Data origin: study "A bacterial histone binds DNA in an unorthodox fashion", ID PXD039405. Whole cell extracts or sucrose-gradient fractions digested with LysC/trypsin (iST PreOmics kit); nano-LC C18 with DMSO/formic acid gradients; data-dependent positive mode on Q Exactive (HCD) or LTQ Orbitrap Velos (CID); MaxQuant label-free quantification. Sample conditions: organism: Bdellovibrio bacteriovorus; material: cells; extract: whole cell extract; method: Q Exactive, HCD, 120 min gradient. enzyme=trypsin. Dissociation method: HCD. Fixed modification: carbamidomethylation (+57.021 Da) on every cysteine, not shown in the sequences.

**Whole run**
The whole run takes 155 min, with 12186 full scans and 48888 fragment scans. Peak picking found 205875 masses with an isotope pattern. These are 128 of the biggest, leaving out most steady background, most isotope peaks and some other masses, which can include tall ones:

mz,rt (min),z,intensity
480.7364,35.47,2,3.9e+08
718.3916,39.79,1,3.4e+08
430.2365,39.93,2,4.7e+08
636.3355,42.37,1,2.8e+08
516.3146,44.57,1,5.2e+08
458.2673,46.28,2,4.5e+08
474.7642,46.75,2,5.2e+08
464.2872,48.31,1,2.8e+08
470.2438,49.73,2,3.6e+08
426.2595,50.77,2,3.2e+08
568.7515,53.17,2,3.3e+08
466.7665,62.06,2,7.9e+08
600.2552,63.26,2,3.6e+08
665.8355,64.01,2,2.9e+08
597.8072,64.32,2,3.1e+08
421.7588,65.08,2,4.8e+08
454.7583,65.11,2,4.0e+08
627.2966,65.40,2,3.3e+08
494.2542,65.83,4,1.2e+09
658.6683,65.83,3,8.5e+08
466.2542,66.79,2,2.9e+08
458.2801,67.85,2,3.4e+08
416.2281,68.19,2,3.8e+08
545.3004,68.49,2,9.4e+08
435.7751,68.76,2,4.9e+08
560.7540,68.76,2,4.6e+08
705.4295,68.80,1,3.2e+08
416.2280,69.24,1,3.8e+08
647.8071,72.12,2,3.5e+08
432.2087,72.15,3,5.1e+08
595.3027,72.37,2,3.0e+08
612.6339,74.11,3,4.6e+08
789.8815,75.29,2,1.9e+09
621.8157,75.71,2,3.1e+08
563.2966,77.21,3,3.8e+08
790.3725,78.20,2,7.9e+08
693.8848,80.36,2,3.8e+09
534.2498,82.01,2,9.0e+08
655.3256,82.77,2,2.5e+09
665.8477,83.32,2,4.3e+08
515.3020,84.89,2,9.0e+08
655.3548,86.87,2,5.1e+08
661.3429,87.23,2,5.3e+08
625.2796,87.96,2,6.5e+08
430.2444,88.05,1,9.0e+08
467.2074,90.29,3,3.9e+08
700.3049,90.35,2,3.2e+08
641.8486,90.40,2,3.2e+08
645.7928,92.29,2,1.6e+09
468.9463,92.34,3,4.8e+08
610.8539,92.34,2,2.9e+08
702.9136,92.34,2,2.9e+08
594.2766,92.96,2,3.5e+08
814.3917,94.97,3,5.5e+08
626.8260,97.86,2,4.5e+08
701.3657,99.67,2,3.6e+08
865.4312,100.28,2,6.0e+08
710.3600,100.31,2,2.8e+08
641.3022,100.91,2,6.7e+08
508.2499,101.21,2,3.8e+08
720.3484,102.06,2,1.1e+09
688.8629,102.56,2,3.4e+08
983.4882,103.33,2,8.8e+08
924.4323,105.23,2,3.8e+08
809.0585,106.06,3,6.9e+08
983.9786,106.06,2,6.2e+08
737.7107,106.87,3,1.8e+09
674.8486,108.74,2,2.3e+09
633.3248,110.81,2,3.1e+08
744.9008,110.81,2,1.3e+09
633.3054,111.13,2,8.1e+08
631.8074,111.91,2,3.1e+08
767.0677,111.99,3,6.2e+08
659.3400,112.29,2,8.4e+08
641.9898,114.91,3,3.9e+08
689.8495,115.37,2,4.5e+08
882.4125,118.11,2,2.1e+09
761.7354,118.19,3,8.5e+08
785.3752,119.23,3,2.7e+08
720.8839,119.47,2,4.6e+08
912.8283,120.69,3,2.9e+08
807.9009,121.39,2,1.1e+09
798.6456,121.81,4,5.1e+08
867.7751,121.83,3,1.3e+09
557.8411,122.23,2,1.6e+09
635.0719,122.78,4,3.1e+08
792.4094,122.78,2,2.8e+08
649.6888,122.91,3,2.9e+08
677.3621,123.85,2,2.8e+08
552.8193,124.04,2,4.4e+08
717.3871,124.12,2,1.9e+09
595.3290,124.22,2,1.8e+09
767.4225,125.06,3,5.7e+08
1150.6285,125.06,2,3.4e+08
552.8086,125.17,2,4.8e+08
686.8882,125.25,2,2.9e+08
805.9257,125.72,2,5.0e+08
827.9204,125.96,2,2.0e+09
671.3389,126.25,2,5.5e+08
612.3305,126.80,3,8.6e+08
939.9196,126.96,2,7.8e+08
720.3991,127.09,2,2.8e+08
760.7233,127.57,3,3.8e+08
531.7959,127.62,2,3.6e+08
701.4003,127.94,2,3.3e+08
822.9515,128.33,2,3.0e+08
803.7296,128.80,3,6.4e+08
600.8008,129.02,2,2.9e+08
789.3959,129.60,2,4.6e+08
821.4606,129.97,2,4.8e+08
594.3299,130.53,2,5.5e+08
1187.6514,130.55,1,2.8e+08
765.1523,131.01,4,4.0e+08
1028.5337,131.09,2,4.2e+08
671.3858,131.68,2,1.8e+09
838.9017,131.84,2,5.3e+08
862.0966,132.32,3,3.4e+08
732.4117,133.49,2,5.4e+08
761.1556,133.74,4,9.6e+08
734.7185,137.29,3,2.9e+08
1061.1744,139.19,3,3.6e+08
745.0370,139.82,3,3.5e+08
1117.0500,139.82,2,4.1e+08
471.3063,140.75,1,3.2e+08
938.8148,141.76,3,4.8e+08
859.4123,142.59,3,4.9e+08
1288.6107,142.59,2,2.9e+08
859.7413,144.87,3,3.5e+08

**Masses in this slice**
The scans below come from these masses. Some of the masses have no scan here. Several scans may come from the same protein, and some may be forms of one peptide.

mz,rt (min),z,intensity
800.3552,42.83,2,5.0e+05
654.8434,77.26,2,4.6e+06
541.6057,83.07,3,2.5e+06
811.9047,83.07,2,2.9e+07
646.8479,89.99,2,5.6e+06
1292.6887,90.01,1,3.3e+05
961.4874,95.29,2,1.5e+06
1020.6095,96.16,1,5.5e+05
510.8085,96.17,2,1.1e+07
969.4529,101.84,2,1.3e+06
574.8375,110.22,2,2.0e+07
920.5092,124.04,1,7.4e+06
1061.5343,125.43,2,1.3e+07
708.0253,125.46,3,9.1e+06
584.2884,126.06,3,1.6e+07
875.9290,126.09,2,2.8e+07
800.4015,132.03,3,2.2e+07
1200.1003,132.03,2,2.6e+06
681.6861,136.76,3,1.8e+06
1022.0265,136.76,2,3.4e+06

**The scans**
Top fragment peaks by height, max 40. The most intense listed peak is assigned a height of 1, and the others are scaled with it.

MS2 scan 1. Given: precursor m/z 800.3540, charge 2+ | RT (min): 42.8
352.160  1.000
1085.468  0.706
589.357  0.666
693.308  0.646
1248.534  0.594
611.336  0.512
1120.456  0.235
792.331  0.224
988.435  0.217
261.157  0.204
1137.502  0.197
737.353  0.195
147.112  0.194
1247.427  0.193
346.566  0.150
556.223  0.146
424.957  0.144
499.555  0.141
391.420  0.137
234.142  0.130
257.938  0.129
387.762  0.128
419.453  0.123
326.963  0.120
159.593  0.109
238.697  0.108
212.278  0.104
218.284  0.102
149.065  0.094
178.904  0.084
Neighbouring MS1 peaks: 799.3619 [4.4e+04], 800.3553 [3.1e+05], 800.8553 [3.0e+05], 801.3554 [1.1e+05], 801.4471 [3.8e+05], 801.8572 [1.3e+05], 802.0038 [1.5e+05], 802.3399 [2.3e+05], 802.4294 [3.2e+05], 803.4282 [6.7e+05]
Potential peptides:
#1 DVHYNSTVQASDNK, carrying a sodium ion in place of a proton (+21.982 Da) at an undetermined site - 40%
From: VWFA domain-containing protein (Bd0625, Q6MQ58), if the peptide is right
Fragment annotation:
147.112 → y1
261.157 → y2
352.160 → b3
556.223 → y5
693.308 → y12^2
1085.468 → y10
1248.534 → y11

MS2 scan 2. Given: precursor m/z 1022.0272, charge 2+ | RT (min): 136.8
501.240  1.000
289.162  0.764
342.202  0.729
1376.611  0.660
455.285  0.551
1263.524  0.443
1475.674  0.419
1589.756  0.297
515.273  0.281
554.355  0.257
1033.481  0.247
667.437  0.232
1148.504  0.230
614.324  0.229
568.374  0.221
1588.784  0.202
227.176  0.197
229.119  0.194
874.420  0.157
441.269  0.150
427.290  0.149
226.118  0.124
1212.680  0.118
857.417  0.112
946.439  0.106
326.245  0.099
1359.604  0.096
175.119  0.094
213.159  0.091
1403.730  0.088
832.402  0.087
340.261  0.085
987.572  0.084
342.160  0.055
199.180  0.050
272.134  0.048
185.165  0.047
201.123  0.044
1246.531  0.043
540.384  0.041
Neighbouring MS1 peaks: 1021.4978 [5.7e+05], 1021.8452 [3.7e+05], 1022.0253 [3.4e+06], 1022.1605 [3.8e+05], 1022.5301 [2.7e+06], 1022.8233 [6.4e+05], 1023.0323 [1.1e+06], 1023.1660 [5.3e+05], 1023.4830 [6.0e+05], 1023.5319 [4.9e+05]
Potential peptides:
#1 LDIILVIDDSNSMLPDNR - 99%
From: VWFA domain-containing protein (Bd0625, Q6MQ58)
Fragment annotation:
175.119 → y1
185.165 → internal-LV-CO
199.180 → internal-II-CO
201.123 → a2
213.159 → internal-LV
227.176 → internal-II
229.119 → b2
272.134 → y2-NH3
289.162 → y2
326.245 → internal-ILV
340.261 → internal-IIL
342.202 → b3
427.290 → a4
441.269 → internal-LVID
455.285 → b4
501.240 → y4
568.374 → b5
614.324 → y5
667.437 → b6
832.402 → y7
946.439 → y8
1033.481 → y9
1148.504 → y10
1263.524 → y11
1376.611 → y12
1475.674 → y13

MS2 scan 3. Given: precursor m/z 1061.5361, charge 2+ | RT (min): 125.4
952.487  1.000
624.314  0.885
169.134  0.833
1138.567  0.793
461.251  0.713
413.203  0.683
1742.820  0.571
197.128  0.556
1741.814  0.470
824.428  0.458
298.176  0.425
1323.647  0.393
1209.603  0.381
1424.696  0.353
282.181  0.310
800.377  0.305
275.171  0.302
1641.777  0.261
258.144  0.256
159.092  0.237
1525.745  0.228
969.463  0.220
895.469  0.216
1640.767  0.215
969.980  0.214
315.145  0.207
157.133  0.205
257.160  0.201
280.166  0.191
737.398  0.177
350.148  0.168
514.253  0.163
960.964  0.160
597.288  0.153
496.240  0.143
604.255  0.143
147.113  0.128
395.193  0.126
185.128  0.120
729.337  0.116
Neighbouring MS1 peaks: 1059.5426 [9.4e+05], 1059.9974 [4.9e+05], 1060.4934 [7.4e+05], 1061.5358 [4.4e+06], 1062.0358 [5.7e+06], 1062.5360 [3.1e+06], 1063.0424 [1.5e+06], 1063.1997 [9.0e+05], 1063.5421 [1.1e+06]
Potential peptides:
#1 ALPVTDTTNAWGASIYWQK - 99%
From: VWFA domain-containing protein (Bd0625, Q6MQ58)
Fragment annotation:
147.113 → y1
157.133 → a2
159.092 → imm(W)
169.134 → internal-PV-CO
185.128 → b2
197.128 → internal-PV
257.160 → y2-H2O
258.144 → y2-NH3
275.171 → y2
280.166 → internal-PVT-H2O
282.181 → b3
298.176 → internal-PVT
315.145 → internal-WQ
350.148 → internal-YW
413.203 → internal-PVTD
461.251 → y3
514.253 → internal-PVTDT
624.314 → y4
737.398 → y5
824.428 → y6
895.469 → y7
952.487 → y8
960.964 → y17-NH3^2
1138.567 → y9
1209.603 → y10
1323.647 → y11
1424.696 → y12
1525.745 → y13
1640.767 → y14
1641.777 → y14 13C
1741.814 → y15
1742.820 → y15 13C

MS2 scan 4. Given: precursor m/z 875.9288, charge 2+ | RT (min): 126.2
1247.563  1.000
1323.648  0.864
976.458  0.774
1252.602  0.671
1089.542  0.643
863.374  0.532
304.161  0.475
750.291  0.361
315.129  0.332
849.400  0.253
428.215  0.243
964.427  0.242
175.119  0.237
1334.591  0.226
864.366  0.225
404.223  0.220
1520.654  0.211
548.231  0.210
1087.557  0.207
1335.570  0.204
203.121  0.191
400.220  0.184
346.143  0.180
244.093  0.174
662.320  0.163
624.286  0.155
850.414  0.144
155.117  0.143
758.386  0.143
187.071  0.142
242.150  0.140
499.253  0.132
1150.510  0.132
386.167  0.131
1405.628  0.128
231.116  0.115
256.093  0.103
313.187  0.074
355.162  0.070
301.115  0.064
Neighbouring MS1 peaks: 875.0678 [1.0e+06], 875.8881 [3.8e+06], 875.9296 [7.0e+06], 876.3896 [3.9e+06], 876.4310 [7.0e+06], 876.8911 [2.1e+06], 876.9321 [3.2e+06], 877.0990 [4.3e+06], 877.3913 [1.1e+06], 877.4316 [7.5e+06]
Potential peptides:
#1 ADAGIAYIIISDEDER - 99%
From: VWFA domain-containing protein (Bd0625, Q6MQ58)
Fragment annotation:
175.119 → y1
187.071 → b2
242.150 → internal-AGI
244.093 → internal-DAG
304.161 → y2
313.187 → internal-AGIA
315.129 → b4
400.220 → a5
428.215 → b5
499.253 → b6
548.231 → y4
662.320 → b7
750.291 → y6
863.374 → y7
976.458 → y8
1089.542 → y9
1252.602 → y10
1323.648 → y11

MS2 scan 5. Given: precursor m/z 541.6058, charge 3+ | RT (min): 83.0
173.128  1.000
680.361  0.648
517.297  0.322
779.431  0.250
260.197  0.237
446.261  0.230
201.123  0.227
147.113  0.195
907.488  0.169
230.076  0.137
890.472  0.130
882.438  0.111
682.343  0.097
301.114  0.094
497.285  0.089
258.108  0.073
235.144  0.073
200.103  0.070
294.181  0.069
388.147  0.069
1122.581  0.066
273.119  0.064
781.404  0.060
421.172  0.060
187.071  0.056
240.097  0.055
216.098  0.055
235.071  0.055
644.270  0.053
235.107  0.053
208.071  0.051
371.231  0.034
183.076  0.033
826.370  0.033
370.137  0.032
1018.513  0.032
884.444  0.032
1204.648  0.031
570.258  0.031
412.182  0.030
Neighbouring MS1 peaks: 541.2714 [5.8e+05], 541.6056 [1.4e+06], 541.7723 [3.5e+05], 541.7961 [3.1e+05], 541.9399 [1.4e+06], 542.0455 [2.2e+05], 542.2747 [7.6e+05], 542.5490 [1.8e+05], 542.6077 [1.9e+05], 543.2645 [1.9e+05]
Potential peptides:
#1 SIGGDASQQVYAGELK - 99%
From: VWFA domain-containing protein (Bd0625, Q6MQ58)
Fragment annotation:
147.113 → y1
173.128 → a2
187.071 → internal-DA
201.123 → b2
216.098 → internal-SQ
230.076 → internal-GGD
235.107 → internal-YA
240.097 → internal-AGE-H2O
258.108 → internal-AGE
260.197 → y2
301.114 → internal-GGDA
371.231 → y3-H2O
412.182 → b5-H2O
421.172 → internal-YAGE
446.261 → y4
517.297 → y5
680.361 → y6
779.431 → y7
826.370 → b9-H2O
907.488 → y8
1018.513 → y9-NH3
1122.581 → y10

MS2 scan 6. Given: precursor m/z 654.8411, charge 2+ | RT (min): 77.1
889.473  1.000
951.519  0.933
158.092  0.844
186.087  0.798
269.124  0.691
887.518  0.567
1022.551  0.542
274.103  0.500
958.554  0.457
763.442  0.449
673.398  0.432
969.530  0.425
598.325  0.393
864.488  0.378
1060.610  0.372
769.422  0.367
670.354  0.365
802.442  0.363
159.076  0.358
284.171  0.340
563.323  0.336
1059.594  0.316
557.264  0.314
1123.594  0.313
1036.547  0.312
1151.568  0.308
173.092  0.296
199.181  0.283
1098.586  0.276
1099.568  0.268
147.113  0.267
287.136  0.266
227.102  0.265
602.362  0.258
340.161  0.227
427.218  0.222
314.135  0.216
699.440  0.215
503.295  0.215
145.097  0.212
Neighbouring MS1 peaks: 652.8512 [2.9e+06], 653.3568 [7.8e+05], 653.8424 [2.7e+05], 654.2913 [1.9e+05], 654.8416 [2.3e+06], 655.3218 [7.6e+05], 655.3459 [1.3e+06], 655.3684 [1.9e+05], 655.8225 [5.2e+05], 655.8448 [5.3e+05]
Potential peptides:
#1 NATASTSLGM[+15.9949]VLK - 90%
From: VWFA domain-containing protein (Bd0625, Q6MQ58)
Fragment annotation:
147.113 → y1
158.092 → a2
186.087 → b2
269.124 → b3-H2O
287.136 → b3
340.161 → b4-H2O
563.323 → y5
699.440 → y7-CH4SO
763.442 → y7
864.488 → y8
887.518 → y9-CH4SO
951.519 → y9
958.554 → y10-CH4SO
1022.551 → y10
1123.594 → y11
Likely also present: LPESLVLGTDHK, charge 2, m/z 654.86; its peaks: y2 284.171, b4 427.218, y5 557.264, y6 670.354, y7 769.422, y10 1098.586

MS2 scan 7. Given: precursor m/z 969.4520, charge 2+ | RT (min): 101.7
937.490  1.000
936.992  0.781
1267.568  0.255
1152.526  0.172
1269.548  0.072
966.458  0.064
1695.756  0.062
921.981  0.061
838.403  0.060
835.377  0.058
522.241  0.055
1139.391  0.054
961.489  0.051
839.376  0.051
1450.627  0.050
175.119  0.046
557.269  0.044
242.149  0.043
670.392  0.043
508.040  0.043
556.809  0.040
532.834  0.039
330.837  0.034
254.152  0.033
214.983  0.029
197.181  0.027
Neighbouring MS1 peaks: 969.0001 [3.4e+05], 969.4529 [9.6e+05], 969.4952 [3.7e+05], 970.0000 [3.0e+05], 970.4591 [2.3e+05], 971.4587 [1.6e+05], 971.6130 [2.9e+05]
Potential peptides:
#1 LQNSNIDWQMCATVTR as its M+1 isotope - 90%
From: VWFA domain-containing protein (Bd0625, Q6MQ58)
Fragment annotation:
175.119 → y1
242.149 → b2
557.269 → b5
838.403 → y7
839.376 → y14-H2O^2
966.458 → y8
1152.526 → y9
1267.568 → y10
1695.756 → y14

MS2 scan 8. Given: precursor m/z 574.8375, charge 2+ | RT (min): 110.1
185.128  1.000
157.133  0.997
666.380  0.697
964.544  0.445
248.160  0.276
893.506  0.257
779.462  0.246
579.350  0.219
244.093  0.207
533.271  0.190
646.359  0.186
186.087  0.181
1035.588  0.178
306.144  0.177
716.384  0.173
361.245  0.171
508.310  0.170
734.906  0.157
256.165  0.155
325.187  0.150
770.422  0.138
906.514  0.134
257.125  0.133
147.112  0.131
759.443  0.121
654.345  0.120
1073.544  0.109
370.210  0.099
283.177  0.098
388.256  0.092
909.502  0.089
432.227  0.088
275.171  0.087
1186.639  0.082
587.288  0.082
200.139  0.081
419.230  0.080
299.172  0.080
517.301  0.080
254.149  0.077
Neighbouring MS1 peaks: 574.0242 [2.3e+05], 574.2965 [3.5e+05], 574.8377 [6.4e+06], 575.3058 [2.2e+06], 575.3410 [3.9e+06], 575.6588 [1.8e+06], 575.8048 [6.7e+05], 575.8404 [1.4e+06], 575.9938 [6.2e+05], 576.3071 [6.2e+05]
Potential peptides:
#1 LAANLSAFITK - 99%
From: VWFA domain-containing protein (Bd0625, Q6MQ58)
Fragment annotation:
147.112 → y1
157.133 → a2
185.128 → b2
186.087 → internal-AN
248.160 → y2
256.165 → b3
257.125 → internal-AAN
299.172 → internal-ANL
306.144 → internal-SAF
361.245 → y3
370.210 → b4
419.230 → internal-LSAF
508.310 → y4
579.350 → y5
666.380 → y6
770.422 → b8-H2O
779.462 → y7
893.506 → y8
964.544 → y9
1035.588 → y10

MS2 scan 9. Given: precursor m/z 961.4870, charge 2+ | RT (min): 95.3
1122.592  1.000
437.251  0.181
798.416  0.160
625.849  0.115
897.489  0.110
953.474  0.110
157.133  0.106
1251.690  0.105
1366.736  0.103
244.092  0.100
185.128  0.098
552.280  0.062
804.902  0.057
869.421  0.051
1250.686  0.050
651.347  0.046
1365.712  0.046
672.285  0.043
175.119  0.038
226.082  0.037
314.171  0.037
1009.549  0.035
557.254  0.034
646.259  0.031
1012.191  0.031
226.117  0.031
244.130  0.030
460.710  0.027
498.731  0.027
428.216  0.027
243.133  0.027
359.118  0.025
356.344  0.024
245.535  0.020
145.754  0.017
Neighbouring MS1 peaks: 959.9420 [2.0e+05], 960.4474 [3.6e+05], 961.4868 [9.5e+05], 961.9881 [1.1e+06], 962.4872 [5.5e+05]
Potential peptides:
#1 ALENEDKPQVFVDYVR - 99%
From: VWFA domain-containing protein (Bd0625, Q6MQ58)
Fragment annotation:
157.133 → a2
175.119 → y1
185.128 → b2
226.082 → internal-EN-H2O
226.117 → internal-PQ
243.133 → internal-LE
244.092 → internal-EN
244.130 → internal-DK
314.171 → b3
359.118 → internal-NED
428.216 → b4
437.251 → y3
552.280 → y4
557.254 → b5
625.849 → y10^2
651.347 → y5
672.285 → b6
798.416 → y6
804.902 → y13^2
869.421 → y14^2
897.489 → y7
1122.592 → y9
1250.686 → y10
1365.712 → y11

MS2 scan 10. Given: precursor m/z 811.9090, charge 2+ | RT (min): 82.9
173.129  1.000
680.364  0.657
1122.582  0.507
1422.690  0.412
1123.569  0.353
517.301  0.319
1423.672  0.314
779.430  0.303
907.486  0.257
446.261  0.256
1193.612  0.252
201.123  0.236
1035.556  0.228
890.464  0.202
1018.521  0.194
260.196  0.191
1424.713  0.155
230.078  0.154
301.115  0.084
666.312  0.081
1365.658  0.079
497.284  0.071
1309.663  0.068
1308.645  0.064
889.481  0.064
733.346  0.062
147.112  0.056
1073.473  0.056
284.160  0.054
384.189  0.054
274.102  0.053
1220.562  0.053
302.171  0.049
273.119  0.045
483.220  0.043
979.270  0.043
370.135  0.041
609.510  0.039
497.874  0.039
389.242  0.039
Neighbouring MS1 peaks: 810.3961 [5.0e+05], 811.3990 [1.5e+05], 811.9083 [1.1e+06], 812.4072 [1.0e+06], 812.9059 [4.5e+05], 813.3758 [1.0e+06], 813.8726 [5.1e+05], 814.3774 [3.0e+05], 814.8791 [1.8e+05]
Same neutral mass as scan 5, in a different charge state and at about the same time. Recurring here: scan 5's y1, y2, y4, y5, y6, y7, y8 and y10.
Potential peptides:
#1 SIGGDASQQVYAGELK - 99%
From: VWFA domain-containing protein (Bd0625, Q6MQ58)
Fragment annotation:
147.112 → y1
173.129 → a2
201.123 → b2
230.078 → internal-GGD
260.196 → y2
274.102 → internal-DAS
301.115 → internal-GGDA
389.242 → y3
446.261 → y4
483.220 → b6-H2O
517.301 → y5
680.364 → y6
779.430 → y7
889.481 → y8-H2O
890.464 → y8-NH3
907.486 → y8
1018.521 → y9-NH3
1035.556 → y9
1122.582 → y10
1193.612 → y11
1308.645 → y12
1365.658 → y13
1422.690 → y14

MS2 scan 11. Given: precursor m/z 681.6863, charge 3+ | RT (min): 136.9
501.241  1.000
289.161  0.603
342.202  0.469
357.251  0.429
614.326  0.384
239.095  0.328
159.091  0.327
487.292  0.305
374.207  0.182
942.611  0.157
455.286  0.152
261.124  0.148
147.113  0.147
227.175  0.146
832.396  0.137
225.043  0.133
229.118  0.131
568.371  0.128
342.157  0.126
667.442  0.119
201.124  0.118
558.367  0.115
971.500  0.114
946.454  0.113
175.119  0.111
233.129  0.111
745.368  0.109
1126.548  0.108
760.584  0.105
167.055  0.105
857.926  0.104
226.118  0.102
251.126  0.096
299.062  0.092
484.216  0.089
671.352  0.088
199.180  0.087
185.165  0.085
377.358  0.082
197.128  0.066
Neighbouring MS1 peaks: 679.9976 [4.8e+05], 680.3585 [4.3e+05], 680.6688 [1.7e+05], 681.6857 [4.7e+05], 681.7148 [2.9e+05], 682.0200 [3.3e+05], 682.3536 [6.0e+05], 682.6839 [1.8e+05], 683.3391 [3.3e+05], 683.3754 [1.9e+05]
Same neutral mass as scan 2, in a different charge state and at about the same time. The peaks in common include that scan's b5, b6, y1, y2, y4, y5, y7 and y8.
Potential peptides:
#1 LDIILVIDDSNSMLPDNR - 99%
From: VWFA domain-containing protein (Bd0625, Q6MQ58)
Fragment annotation:
175.119 → y1
199.180 → internal-II-CO
201.124 → a2
227.175 → internal-II
229.118 → b2
251.126 → y4^2
289.161 → y2
342.202 → b3
455.286 → b4
484.216 → y4-NH3
501.241 → y4
568.371 → b5
614.326 → y5
667.442 → b6
745.368 → y6
832.396 → y7
946.454 → y8

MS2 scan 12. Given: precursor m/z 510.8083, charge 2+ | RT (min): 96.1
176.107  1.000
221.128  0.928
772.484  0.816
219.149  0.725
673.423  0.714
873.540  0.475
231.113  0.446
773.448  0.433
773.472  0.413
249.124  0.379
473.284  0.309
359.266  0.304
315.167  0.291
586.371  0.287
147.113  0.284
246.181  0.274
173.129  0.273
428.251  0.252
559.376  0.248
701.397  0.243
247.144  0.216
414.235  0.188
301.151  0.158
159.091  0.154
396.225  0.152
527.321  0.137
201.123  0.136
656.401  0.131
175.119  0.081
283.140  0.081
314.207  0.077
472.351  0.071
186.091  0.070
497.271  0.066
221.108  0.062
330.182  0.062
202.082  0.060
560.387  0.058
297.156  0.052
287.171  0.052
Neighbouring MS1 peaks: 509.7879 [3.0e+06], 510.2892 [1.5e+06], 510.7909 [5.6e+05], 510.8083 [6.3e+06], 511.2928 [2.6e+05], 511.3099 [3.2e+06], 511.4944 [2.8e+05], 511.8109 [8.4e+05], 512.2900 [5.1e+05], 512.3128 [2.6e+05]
Potential peptides:
#1 FTVNSIIVK - 99%
From: VWFA domain-containing protein (Bd0625, Q6MQ58)
Fragment annotation:
147.113 → y1
173.129 → internal-TV-CO
201.123 → internal-TV
202.082 → internal-NS
221.128 → a2
231.113 → b2-H2O
246.181 → y2
249.124 → b2
283.140 → internal-VNS-H2O
297.156 → internal-TVN-H2O
301.151 → internal-VNS
314.207 → internal-SII
315.167 → internal-TVN
330.182 → b3-H2O
359.266 → y3
414.235 → internal-VNSI
428.251 → internal-NSII
472.351 → y4
559.376 → y5
656.401 → y6-NH3
673.423 → y6
873.540 → y8

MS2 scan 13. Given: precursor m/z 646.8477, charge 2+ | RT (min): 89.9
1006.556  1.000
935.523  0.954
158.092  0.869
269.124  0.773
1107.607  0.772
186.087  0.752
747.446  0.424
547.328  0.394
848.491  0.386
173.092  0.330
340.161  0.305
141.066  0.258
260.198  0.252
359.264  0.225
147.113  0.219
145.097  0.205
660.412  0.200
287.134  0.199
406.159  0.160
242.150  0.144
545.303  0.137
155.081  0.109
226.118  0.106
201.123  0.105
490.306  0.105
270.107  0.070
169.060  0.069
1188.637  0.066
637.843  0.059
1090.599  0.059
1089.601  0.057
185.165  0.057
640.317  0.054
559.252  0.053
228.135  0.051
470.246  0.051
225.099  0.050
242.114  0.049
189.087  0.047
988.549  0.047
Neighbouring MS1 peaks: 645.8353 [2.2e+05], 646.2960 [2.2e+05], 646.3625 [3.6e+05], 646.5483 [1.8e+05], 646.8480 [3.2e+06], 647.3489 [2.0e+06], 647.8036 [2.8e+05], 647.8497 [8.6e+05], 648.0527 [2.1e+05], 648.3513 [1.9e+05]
Relative to scan 6, this peptide measures about 15.99 Da lighter. The peaks in common include scan 6's b2, b3 and y1. Shifted by that mass: scan 6's y5 to 547.328, y7 to 747.446, y8 to 848.491, y9 to 935.523, y10 to 1006.556.
Potential peptides:
#1 NATASTSLGMVLK - 99%
From: VWFA domain-containing protein (Bd0625, Q6MQ58)
Fragment annotation:
145.097 → internal-AT-CO
147.113 → y1
155.081 → internal-AT-H2O
158.092 → a2
169.060 → b2-NH3
173.092 → internal-AT
186.087 → b2
189.087 → internal-ST
201.123 → internal-SL
260.198 → y2
269.124 → b3-H2O
270.107 → b3-NH3
287.134 → b3
340.161 → b4-H2O
359.264 → y3
490.306 → y4
545.303 → y11-H2O^2
547.328 → y5
637.843 → parent-H2O^2
660.412 → y6
747.446 → y7
848.491 → y8
935.523 → y9
988.549 → y10-H2O
1006.556 → y10
1089.601 → y11-H2O
1090.599 → y11-H2O 13C
1107.607 → y11

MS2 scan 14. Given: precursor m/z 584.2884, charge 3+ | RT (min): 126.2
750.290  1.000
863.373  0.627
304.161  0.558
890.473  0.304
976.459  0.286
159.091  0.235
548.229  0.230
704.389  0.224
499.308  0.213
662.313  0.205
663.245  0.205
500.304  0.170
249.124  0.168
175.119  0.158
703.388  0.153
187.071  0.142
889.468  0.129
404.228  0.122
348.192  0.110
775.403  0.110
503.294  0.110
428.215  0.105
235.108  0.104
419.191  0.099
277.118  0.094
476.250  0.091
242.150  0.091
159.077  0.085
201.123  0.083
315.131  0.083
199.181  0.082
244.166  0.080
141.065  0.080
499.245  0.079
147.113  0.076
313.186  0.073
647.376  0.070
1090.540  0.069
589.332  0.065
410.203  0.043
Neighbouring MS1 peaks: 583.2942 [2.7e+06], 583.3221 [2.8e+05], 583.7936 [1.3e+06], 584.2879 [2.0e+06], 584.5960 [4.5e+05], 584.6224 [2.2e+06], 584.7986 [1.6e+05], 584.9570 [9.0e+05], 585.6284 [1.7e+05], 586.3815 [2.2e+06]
The same neutral mass as scan 4, at another charge and at about the same time. Shared peaks include that scan's b6, b7, y1, y2, y4, y6, y7 and y8.
Potential peptides:
#1 ADAGIAYIIISDEDER - 99%
From: VWFA domain-containing protein (Bd0625, Q6MQ58)
Fragment annotation:
159.077 → a2
175.119 → y1
187.071 → b2
201.123 → internal-IS
235.108 → internal-AY
242.150 → internal-AGI
304.161 → y2
313.186 → internal-AGIA
315.131 → b4
348.192 → internal-IAY
410.203 → b5-H2O
419.191 → y3
428.215 → b5
499.245 → b6
548.229 → y4
662.313 → b7
750.290 → y6
775.403 → b8
863.373 → y7
976.459 → y8

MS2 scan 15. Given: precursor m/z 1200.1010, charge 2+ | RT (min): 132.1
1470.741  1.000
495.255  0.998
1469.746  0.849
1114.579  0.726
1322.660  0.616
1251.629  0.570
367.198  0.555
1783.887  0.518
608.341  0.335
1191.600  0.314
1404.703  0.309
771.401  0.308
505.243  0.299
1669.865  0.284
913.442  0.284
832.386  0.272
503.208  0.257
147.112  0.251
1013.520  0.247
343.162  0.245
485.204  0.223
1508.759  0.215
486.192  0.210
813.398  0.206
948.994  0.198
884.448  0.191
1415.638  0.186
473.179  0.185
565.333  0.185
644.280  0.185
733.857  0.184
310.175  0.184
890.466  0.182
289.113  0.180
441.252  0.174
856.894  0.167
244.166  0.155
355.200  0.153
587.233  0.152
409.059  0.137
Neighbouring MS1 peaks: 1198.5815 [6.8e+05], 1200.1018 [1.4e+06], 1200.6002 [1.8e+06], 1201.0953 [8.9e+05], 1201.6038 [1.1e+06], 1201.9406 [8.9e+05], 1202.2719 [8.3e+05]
Potential peptides:
#1 SSNVDLNTVFAHTIEYIGAGYK - 99%
From: VWFA domain-containing protein (Bd0625, Q6MQ58)
Fragment annotation:
147.112 → y1
289.113 → b3
310.175 → y2
343.162 → internal-DLN
367.198 → y3
485.204 → b5-H2O
486.192 → b5-NH3
495.255 → y5
503.208 → b5
608.341 → y6
771.401 → y7
913.442 → b9-NH3
948.994 → y17^2
1013.520 → y9
1114.579 → y10
1191.600 → parent-NH3^2
1251.629 → y11
1322.660 → y12
1469.746 → y13
1470.741 → y13 13C
1669.865 → y15
1783.887 → y16

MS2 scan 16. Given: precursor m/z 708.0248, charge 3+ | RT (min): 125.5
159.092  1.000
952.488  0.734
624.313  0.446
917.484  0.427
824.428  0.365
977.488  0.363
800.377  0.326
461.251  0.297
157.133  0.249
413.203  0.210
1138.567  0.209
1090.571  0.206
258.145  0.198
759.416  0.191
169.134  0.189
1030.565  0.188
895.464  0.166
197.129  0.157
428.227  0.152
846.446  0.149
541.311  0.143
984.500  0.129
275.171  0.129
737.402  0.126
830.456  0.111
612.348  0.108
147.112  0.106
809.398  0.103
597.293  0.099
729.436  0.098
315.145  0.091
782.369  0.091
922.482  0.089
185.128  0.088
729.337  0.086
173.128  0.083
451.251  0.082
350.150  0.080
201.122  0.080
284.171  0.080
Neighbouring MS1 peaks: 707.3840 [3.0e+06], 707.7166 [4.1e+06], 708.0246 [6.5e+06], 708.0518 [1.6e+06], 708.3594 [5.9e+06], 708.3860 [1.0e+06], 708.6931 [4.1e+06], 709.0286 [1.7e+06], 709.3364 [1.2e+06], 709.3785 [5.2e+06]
Same neutral mass as scan 3, at another charge and at about the same time. The peaks in common include scan 3's y2, y3, y4, y5, y6, y7, y8 and y9.
Potential peptides:
#1 ALPVTDTTNAWGASIYWQK - 99%
From: VWFA domain-containing protein (Bd0625, Q6MQ58)
Fragment annotation:
147.112 → y1
157.133 → a2
159.092 → imm(W)
169.134 → internal-PV-CO
173.128 → internal-VT-CO
185.128 → b2
197.129 → internal-PV
201.122 → internal-VT
258.145 → y2-NH3
275.171 → y2
315.145 → internal-WQ
350.150 → internal-YW
413.203 → internal-PVTD
461.251 → y3
624.313 → y4
737.402 → y5
824.428 → y6
895.464 → y7
952.488 → y8
984.500 → b10
1138.567 → y9

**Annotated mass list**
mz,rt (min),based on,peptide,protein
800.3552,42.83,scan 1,DVHYNSTVQASDNK + a sodium ion in place of a proton (+21.982 Da) (site open) (only a guess),"VWFA domain-containing protein (Q6MQ58), if the peptide is right"
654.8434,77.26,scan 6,NATASTSLGM[+15.9949]VLK,VWFA domain-containing protein (Q6MQ58)
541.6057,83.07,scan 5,SIGGDASQQVYAGELK,VWFA domain-containing protein (Q6MQ58)
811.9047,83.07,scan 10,SIGGDASQQVYAGELK,VWFA domain-containing protein (Q6MQ58)
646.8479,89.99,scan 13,NATASTSLGMVLK,VWFA domain-containing protein (Q6MQ58)
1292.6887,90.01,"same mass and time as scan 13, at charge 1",NATASTSLGMVLK,VWFA domain-containing protein (Q6MQ58)
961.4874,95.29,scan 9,ALENEDKPQVFVDYVR,VWFA domain-containing protein (Q6MQ58)
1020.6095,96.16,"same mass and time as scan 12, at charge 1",FTVNSIIVK,VWFA domain-containing protein (Q6MQ58)
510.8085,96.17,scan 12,FTVNSIIVK,VWFA domain-containing protein (Q6MQ58)
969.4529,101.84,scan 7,LQNSNIDWQMCATVTR as its M+1 isotope,VWFA domain-containing protein (Q6MQ58)
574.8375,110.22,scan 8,LAANLSAFITK,VWFA domain-containing protein (Q6MQ58)
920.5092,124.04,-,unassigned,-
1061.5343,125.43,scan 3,ALPVTDTTNAWGASIYWQK,VWFA domain-containing protein (Q6MQ58)
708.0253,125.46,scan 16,ALPVTDTTNAWGASIYWQK,VWFA domain-containing protein (Q6MQ58)
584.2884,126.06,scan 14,ADAGIAYIIISDEDER,VWFA domain-containing protein (Q6MQ58)
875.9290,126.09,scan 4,ADAGIAYIIISDEDER,VWFA domain-containing protein (Q6MQ58)
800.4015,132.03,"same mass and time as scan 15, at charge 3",SSNVDLNTVFAHTIEYIGAGYK,VWFA domain-containing protein (Q6MQ58)
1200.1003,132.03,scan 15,SSNVDLNTVFAHTIEYIGAGYK,VWFA domain-containing protein (Q6MQ58)
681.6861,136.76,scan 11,LDIILVIDDSNSMLPDNR,VWFA domain-containing protein (Q6MQ58)
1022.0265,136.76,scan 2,LDIILVIDDSNSMLPDNR,VWFA domain-containing protein (Q6MQ58)

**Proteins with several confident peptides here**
- Scans 2, 3, 4, 5, 6, 7, 8, 9, 10, 11, 12, 13, 14, 15 and 16: 10 peptides of VWFA domain-containing protein (Bd0625, Q6MQ58). These scans cover residues 86-103, 105-163, 165-186, 217-264 and 273-281 of its 423 residues. Scan 1 may belong here too.